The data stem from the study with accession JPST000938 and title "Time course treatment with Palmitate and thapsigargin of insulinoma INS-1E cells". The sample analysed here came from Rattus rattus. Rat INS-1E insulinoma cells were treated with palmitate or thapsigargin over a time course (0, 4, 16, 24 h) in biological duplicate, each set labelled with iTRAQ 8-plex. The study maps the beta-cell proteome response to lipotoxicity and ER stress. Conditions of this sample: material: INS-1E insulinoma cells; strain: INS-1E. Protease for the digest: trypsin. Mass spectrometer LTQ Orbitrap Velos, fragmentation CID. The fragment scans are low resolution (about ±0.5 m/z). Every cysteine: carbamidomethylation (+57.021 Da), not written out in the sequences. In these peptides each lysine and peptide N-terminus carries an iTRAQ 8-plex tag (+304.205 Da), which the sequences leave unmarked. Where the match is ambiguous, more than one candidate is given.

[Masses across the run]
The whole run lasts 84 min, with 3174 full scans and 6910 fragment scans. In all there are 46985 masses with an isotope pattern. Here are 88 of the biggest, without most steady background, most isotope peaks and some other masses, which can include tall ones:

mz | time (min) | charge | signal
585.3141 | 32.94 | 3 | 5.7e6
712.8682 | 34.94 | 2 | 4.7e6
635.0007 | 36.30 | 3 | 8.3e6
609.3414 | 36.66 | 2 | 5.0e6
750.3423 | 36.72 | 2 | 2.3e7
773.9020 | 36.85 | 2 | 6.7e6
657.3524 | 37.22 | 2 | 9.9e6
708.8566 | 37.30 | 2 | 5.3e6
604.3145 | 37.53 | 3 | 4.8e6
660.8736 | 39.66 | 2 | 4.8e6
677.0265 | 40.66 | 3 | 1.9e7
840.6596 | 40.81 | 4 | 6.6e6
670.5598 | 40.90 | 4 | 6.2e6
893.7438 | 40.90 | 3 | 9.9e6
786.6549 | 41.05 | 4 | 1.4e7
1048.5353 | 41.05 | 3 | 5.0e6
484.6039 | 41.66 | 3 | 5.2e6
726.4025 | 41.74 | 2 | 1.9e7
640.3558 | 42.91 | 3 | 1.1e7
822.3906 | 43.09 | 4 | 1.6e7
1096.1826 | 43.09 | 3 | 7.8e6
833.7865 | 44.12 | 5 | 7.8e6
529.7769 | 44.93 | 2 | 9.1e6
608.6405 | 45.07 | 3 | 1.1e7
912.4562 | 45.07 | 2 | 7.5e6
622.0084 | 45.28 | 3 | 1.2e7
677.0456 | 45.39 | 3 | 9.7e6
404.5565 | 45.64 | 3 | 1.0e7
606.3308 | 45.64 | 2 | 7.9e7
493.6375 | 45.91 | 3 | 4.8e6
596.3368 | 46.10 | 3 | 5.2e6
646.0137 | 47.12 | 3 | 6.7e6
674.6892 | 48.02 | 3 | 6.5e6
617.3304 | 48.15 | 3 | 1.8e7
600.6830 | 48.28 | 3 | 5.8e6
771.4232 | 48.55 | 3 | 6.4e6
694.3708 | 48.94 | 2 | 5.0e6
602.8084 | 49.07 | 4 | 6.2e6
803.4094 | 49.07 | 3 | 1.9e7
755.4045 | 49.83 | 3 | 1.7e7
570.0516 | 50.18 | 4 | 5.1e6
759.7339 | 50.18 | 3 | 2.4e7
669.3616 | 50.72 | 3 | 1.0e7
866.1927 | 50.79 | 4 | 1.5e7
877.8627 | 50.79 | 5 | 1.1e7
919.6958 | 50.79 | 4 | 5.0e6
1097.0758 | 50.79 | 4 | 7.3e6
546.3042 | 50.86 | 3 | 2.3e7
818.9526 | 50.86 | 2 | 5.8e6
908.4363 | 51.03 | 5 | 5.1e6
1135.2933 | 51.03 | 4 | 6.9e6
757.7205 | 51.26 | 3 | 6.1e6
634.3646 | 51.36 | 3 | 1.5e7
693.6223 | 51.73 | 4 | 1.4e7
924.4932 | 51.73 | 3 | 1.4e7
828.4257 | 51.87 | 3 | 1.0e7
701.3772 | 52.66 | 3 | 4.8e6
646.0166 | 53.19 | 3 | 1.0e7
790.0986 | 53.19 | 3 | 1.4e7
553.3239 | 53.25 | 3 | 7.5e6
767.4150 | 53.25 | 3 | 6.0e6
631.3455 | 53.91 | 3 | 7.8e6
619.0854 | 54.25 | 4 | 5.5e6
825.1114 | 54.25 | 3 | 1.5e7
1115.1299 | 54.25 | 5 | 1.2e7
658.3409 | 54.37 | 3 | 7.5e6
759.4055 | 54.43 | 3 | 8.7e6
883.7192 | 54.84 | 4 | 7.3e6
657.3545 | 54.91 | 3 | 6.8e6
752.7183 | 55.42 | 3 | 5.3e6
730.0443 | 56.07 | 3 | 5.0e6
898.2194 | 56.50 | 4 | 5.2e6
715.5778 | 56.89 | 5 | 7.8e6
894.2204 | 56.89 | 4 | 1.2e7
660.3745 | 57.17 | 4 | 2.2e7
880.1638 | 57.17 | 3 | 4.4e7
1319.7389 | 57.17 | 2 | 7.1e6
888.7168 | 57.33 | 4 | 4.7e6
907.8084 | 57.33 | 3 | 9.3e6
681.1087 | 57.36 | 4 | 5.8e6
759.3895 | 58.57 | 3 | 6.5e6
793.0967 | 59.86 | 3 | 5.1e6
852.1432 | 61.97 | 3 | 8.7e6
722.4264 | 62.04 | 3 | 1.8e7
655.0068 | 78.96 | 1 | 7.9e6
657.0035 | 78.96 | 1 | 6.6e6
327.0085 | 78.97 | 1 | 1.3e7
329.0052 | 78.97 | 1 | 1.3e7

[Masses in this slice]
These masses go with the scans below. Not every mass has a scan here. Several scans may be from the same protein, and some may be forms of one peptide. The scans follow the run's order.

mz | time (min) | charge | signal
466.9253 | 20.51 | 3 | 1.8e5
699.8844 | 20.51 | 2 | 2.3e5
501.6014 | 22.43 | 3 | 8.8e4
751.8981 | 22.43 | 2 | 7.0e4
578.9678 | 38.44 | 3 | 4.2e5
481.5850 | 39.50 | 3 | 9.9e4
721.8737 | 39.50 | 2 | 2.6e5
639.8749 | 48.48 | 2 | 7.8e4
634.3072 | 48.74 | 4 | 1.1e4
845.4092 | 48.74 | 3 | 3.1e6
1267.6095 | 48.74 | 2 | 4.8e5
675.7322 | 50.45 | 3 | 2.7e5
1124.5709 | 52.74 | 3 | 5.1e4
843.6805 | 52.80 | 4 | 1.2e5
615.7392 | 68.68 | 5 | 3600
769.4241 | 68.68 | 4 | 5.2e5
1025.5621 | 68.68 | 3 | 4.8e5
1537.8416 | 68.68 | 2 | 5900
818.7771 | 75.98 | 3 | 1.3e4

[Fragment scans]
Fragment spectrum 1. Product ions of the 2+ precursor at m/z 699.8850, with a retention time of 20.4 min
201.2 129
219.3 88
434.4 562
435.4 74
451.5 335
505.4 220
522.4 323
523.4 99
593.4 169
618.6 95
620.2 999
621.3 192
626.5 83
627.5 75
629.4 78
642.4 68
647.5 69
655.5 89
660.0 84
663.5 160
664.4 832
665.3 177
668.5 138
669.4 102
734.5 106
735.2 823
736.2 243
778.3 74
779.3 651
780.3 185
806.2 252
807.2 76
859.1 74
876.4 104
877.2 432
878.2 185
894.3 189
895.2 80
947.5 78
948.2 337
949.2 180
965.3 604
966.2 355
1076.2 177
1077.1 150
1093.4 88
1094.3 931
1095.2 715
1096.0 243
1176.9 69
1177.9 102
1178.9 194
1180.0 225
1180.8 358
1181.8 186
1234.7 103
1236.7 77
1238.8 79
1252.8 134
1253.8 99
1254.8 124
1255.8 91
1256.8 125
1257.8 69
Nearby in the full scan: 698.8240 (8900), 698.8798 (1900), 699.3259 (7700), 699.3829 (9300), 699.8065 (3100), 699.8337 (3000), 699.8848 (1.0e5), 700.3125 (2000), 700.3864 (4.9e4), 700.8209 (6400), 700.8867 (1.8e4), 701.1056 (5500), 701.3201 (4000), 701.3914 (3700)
Candidates, best first:
1) EADDAAAK (near certain)
Peak identities: b1 (434.4); b1 13C (435.4); y1 (451.5); b2 or y2-NH3 (505.4); y2 (522.4); y2 13C (523.4); y3 (593.4); b3 (620.2); b3 13C (621.3); y4-NH3 (647.5); y4 (664.4); y4 13C (665.3); b4 (735.2); b4 13C (736.2); a5 (778.3); y5 (779.3); y5 13C (780.3); b5 (806.2); b5 13C (807.2); b6-H2O (859.1); y6-H2O (876.4); b6 (877.2); b6 13C (878.2); y6 (894.3); y6 13C (895.2); y7-H2O (947.5); b7 (948.2); b7 13C (949.2); y7 (965.3); y7 13C (966.2)

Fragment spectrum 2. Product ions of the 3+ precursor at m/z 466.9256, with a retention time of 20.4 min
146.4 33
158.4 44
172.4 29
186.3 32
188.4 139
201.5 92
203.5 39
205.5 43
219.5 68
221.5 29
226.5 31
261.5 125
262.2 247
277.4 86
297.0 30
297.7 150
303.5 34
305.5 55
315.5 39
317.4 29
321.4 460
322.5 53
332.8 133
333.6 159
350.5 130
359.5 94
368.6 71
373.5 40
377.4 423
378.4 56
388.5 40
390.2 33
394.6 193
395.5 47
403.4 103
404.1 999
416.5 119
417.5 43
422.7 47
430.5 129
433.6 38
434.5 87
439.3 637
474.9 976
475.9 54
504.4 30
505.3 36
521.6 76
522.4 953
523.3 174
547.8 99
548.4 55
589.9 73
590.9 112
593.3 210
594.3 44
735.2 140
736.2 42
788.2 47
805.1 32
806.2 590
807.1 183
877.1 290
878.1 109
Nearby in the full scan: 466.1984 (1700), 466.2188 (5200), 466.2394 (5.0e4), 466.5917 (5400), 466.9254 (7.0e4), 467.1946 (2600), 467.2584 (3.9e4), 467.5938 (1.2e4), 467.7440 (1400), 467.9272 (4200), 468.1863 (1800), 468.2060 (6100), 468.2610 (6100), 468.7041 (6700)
The same neutral mass as scan 1, in a different charge state and at about the same time. Shared peaks include that scan's b4, b5, b6, y2 and y3.
Candidates, best first:
1) EADDAAAK (near certain)
Peak identities: y2²⁺ (261.5); y4²⁺ (332.8); y5²⁺ (390.2); b5-H2O²⁺ (394.6); b5²⁺ (404.1); b6²⁺ (439.3); b7²⁺ (474.9); y2 (522.4); y2 13C (523.3); y3 (593.3); y3 13C (594.3); b4 (735.2); b4 13C (736.2); b5 (806.2); b5 13C (807.1); b6 (877.1); b6 13C (878.1)

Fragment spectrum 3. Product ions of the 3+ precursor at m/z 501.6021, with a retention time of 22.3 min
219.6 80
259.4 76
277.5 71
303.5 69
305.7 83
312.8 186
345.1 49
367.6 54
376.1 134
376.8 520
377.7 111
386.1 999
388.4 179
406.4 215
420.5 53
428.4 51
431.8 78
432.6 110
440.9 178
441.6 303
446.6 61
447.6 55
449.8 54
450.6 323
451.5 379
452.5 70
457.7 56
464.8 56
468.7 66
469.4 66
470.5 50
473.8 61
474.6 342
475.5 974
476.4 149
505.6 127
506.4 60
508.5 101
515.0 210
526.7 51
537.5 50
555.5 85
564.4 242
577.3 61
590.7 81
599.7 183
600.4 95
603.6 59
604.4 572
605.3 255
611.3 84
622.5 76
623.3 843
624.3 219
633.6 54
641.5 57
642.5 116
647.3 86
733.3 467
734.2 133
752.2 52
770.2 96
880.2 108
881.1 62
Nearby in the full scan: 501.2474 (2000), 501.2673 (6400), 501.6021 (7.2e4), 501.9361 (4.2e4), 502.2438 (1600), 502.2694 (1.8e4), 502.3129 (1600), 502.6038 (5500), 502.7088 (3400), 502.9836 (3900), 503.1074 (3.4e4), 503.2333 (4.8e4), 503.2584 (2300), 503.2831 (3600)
Candidates, best first:
1) AVEEM(+15.99)N(+0.98)GK (very likely)
Peak identities: b1 (376.1); y4²⁺ (386.1); b5²⁺ (440.9); y5²⁺ (450.6); y1 (451.5); y1 13C (452.5); b2 (475.5); b2 13C (476.4); y2 (508.5); y6²⁺ (515.0); b7²⁺ (526.7); y7-H2O²⁺ (555.5); y7²⁺ (564.4); b3 (604.4); y3 (623.3); y3 13C (624.3); b4 (733.3); b4 13C (734.2)

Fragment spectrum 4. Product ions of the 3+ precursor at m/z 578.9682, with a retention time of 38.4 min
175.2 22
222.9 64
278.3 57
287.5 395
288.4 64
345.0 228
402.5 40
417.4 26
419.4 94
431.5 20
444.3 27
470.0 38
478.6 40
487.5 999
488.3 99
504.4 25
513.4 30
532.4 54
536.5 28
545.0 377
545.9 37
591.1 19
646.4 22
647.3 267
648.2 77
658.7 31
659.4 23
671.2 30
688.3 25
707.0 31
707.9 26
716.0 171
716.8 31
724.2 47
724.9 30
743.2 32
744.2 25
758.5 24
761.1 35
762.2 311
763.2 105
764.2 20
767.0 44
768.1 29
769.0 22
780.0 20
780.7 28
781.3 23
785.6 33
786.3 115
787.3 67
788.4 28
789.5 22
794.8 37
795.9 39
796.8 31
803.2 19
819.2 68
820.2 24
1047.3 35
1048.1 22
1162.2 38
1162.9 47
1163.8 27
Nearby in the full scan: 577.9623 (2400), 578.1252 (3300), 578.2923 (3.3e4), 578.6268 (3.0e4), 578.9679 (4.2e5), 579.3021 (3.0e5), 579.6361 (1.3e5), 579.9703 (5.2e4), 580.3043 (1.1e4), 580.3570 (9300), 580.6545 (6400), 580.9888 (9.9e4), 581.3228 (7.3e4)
Candidates, best first:
1) NLDDGIDDERLR (near certain)
Peak identities: y1 (175.2); y4²⁺ (287.5); y5²⁺ (345.0); y6²⁺ (402.5); b1 (419.4); y3 (444.3); y8²⁺ (487.5); a2 (504.4); b2 (532.4); y9²⁺ (545.0); b9²⁺ (646.4); b3 (647.3); b3 13C (648.2); y5 (688.3); b4 (762.2); b4 13C (763.2); y6-NH3 (786.3); y6-NH3 13C (787.3)

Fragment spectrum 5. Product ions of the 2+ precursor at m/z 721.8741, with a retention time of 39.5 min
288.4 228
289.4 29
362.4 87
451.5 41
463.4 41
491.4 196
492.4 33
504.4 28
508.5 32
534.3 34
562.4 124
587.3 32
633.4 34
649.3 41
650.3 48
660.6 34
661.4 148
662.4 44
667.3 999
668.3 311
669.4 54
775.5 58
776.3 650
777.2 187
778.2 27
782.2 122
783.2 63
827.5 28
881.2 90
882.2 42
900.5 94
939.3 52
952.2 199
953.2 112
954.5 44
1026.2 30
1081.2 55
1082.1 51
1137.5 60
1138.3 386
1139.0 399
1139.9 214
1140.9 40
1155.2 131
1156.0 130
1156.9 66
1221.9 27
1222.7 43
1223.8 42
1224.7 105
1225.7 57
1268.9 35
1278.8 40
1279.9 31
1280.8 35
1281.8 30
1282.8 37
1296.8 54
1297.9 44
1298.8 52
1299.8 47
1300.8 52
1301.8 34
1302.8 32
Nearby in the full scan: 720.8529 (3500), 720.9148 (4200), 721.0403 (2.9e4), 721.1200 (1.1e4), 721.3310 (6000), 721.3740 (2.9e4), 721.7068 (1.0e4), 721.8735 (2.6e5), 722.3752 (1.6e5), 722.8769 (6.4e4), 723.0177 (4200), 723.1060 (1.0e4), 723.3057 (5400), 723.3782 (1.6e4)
Candidates, best first:
1) GEAVDYSELR (near certain)
Peak identities: y2 (288.4); b1 (362.4); a2 (463.4); b2 (491.4); b2 13C (492.4); y4 (504.4); a3 (534.3); b3 (562.4); a4 (633.4); y5-H2O (649.3); y5-NH3 (650.3); b4 (661.4); b4 13C (662.4); y5 (667.3); y5 13C (668.3); b5 (776.3); b5 13C (777.2); y6 (782.2); y6 13C (783.2); y7 (881.2); y7 13C (882.2); b6 (939.3); y8 (952.2); y8 13C (953.2); b8-H2O (1137.5)

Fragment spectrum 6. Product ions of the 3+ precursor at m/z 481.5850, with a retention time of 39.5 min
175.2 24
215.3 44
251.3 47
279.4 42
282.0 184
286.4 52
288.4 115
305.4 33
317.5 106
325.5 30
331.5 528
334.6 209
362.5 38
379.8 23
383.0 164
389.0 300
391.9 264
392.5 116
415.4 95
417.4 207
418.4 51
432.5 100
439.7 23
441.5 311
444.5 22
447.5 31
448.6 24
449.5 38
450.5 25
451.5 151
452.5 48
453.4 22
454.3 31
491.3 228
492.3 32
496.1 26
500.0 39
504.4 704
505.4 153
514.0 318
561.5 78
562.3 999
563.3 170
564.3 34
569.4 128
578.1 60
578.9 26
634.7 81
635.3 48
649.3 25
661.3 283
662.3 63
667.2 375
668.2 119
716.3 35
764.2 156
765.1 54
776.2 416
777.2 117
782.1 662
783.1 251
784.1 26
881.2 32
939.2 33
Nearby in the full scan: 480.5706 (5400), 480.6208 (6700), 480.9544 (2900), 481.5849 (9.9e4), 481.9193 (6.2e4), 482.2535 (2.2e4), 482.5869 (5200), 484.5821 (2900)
Same neutral mass as scan 5, at another charge and at about the same time. Recurring here: that scan's b2, b3, b4, b5, y4, y5 and y6.
Candidates, best first:
1) GEAVDYSELR (near certain)
Peak identities: y1 (175.2); y5²⁺ (334.6); b5²⁺ (389.0); y6²⁺ (391.9); y3 (417.4); y3 13C (418.4); y7²⁺ (441.5); b2 (491.3); b2 13C (492.3); y4 (504.4); y4 13C (505.4); b7²⁺ (514.0); b3 (562.3); b3 13C (563.3); b8-H2O²⁺ (569.4); b9²⁺ (634.7); b4 (661.3); b4 13C (662.3); y5 (667.2); y5 13C (668.2); b5 (776.2); b5 13C (777.2); y6 (782.1); y6 13C (783.1)

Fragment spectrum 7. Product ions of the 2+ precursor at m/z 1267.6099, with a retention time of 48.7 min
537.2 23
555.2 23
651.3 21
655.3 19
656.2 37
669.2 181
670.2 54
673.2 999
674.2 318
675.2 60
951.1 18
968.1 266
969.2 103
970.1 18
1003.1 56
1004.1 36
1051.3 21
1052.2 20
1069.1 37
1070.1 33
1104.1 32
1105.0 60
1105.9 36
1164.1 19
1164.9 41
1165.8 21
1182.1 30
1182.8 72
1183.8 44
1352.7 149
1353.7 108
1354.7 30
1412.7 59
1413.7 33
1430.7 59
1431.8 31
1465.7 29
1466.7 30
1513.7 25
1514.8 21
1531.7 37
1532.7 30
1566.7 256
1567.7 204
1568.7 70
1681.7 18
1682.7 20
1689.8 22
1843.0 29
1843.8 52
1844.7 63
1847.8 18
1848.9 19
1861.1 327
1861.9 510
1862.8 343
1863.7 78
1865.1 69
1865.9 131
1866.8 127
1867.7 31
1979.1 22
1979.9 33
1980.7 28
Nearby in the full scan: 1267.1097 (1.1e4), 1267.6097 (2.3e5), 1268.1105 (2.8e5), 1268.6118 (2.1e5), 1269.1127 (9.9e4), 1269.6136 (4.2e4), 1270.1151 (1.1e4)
Candidates, best first:
1) SYNPSDTITFTGTGDPQLCR (near certain)
Peak identities: b2-H2O (537.2); b2 (555.2); b3-H2O (651.3); y5-H2O (655.3); y5-NH3 (656.2); b3 (669.2); b3 13C (670.2); y5 (673.2); y5 13C (674.2); b6 (968.1); b6 13C (969.2); b8 (1182.8); b8 13C (1183.8); y12 (1352.7); y12 13C (1353.7); b10-H2O (1412.7); b10 (1430.7); b10 13C (1431.8); y13 (1465.7); y13 13C (1466.7); b11-H2O (1513.7); b11 (1531.7); b11 13C (1532.7); y14 (1566.7); y14 13C (1567.7); b13 (1689.8); b15-H2O (1843.8); y17-H2O (1847.8); b15 (1861.9); b15 13C (1862.8); y17 (1865.9); y17 13C (1866.8); y18 (1979.9); y18 13C (1980.7)

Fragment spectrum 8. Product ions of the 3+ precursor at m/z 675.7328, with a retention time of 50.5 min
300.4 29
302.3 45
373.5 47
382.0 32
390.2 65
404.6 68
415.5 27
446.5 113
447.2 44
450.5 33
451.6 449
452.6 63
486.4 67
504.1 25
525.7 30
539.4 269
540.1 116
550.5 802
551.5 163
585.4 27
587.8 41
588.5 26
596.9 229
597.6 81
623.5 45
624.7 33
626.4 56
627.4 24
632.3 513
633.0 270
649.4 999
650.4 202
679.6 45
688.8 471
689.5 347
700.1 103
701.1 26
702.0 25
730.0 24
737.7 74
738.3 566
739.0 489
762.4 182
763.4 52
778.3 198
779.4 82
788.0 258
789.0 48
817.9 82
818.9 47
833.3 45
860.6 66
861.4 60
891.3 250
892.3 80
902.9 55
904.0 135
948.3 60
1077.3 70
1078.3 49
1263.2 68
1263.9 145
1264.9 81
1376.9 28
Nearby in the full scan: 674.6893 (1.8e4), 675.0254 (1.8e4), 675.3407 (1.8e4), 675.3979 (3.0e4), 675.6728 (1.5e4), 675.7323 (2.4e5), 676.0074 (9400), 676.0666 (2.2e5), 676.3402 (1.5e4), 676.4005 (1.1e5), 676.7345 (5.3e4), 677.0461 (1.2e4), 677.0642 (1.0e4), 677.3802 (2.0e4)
Candidates, best first:
1) VM(+15.99)QVLN(+0.98)ADAIVVK (very likely)
Peak identities: y4²⁺ (382.0); b5²⁺ (446.5); y1 (451.6); y1 13C (452.6); b7²⁺ (539.4); y2 (550.5); y2 13C (551.5); b8-H2O²⁺ (587.8); b8²⁺ (596.9); b9²⁺ (632.3); y3 (649.4); y3 13C (650.4); b10²⁺ (688.8); b11²⁺ or y11²⁺ (738.3); y4 (762.4); y4 13C (763.4); b4 (778.3); b4 13C (779.4); b12²⁺ (788.0); b5 (891.3); b5 13C (892.3); b10 (1376.9)

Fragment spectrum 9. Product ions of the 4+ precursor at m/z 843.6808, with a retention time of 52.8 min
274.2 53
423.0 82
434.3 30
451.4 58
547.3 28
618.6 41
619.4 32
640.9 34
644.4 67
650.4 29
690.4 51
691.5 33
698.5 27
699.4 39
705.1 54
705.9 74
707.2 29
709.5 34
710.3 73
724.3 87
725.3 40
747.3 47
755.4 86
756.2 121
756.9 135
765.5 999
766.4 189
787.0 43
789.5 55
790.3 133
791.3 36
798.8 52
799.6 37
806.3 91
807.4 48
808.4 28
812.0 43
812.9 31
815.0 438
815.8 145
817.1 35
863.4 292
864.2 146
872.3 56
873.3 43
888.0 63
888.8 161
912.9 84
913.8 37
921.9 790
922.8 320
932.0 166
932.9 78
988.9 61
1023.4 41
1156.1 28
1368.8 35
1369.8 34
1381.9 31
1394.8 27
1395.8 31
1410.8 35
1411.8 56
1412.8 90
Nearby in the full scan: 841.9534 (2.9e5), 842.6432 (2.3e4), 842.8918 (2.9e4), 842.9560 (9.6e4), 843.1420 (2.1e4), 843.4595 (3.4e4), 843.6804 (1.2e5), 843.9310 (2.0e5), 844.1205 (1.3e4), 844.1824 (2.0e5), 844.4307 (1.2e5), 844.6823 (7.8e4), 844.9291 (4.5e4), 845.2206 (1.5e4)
Candidates, best first:
1) EINEGCQTCLSFVPGEPQVVVGTDK (very likely)
Peak identities: y1 (451.4); b2 (547.3); y4 (724.3); y4 13C (725.3); b10²⁺ (755.4); y12-H2O²⁺ (756.2); y12²⁺ (765.5); b4 (790.3); b4 13C (791.3); y13²⁺ (815.0); b12-H2O²⁺ (863.4); b12²⁺ (872.3); y14²⁺ (888.8); b13-H2O²⁺ (912.9); b13²⁺ (921.9); y15²⁺ (932.0); y23²⁺ (1412.8)

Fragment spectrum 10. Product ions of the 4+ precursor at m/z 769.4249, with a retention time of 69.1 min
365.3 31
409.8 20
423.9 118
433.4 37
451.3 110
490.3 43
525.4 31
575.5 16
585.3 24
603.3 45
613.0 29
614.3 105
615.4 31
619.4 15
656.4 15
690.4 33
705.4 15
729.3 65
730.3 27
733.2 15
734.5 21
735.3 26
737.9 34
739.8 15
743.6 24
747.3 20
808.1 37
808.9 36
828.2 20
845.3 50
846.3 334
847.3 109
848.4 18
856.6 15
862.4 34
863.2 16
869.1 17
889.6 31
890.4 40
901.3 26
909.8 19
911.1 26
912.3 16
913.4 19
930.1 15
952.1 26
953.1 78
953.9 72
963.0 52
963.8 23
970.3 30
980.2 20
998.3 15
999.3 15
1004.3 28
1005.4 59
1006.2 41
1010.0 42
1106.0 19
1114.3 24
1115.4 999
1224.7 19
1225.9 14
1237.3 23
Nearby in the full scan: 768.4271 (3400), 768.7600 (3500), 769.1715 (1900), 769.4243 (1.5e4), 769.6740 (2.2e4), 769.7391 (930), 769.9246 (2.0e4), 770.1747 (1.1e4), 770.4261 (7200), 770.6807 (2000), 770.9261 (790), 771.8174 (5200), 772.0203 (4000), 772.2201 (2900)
Candidates, best first:
1) QGLSGVPILSEEELSLLDEFYK (near certain)
Peak identities: b6²⁺ (423.9); y1 (451.3); b2 (490.3); b3 (603.3); y2 (614.3); y2 13C (615.4); b4 (690.4); b5 (747.3); b6 (846.3); b6 13C (847.3); y4 (890.4); y14²⁺ (1010.0); y16²⁺ (1115.4)

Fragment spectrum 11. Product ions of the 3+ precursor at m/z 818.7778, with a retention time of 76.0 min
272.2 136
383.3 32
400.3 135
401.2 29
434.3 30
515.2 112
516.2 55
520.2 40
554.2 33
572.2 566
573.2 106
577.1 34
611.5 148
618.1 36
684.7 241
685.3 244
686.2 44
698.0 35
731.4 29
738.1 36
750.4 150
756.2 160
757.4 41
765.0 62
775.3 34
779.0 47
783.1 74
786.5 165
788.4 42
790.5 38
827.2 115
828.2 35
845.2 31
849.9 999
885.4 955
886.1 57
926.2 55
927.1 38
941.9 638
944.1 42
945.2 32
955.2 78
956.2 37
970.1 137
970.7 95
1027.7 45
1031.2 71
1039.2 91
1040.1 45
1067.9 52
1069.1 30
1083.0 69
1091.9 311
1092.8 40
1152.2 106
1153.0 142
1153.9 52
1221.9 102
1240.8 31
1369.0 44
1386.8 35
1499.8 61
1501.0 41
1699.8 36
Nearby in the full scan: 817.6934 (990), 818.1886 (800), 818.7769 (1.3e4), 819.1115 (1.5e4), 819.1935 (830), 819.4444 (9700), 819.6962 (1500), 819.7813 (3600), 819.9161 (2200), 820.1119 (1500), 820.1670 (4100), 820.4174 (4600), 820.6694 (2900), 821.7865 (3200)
Candidates, best first:
1) ETYEVLLSFIQAALGDQPR (near certain)
Peak identities: y2 (272.2); y3 (400.3); y3 13C (401.2); y4 (515.2); y5-H2O (554.2); y5 (572.2); y5 13C (573.2); b9-H2O²⁺ (684.7); y6 (685.3); y6 13C (686.2); b10²⁺ (750.4); y7 (756.2); y14²⁺ (765.0); b4 or y8 (827.2); b12²⁺ (849.9); b13²⁺ (885.4); b5 (926.2); b5 13C (927.1); b14²⁺ (941.9); y9 (955.2); y9 13C (956.2); b15²⁺ (970.7); b6 (1039.2); b6 13C (1040.1); b17-H2O²⁺ (1083.0); b17²⁺ (1091.9); b9 (1386.8); b10 (1499.8)

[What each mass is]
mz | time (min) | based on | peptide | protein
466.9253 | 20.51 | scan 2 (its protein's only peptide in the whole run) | EADDAAAK | Smc2 (rests on one peptide)
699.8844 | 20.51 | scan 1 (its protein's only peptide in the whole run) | EADDAAAK | Smc2 (rests on one peptide)
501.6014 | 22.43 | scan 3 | AVEEM(+15.99)N(+0.98)GK | a variant or close relative of Pabpc1
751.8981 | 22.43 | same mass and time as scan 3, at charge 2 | AVEEM(+15.99)N(+0.98)GK | a variant or close relative of Pabpc1
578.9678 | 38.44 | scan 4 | NLDDGIDDERLR | Pabpc1
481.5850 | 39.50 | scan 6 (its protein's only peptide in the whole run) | GEAVDYSELR | Kat6a (rests on one peptide)
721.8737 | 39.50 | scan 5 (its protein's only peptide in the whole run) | GEAVDYSELR | Kat6a (rests on one peptide)
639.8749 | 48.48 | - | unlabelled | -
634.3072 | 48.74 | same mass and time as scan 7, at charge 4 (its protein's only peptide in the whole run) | SYNPSDTITFTGTGDPQLCR | Entpd3 (rests on one peptide)
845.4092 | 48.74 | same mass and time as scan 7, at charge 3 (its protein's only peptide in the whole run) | SYNPSDTITFTGTGDPQLCR | Entpd3 (rests on one peptide)
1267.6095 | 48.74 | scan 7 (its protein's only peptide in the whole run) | SYNPSDTITFTGTGDPQLCR | Entpd3 (rests on one peptide)
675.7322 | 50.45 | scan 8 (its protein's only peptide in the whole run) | VM(+15.99)QVLN(+0.98)ADAIVVK | Snd1 (rests on one peptide)
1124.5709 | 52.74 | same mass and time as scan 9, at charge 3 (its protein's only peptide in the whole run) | EINEGCQTCLSFVPGEPQVVVGTDK | Kif4a (rests on one peptide)
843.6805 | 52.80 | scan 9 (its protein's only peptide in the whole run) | EINEGCQTCLSFVPGEPQVVVGTDK | Kif4a (rests on one peptide)
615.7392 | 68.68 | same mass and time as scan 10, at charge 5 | QGLSGVPILSEEELSLLDEFYK | Caprin1
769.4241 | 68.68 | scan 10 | QGLSGVPILSEEELSLLDEFYK | Caprin1
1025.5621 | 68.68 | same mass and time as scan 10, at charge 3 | QGLSGVPILSEEELSLLDEFYK | Caprin1
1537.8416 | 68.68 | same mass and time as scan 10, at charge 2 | QGLSGVPILSEEELSLLDEFYK | Caprin1
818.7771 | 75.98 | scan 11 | ETYEVLLSFIQAALGDQPR | Snrnp200

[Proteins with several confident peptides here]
- Scans 3 and 4: 2 peptides of Polyadenylate-binding protein 1 (Pabpc1, Q9EPH8, Rattus norvegicus) or of its close relatives.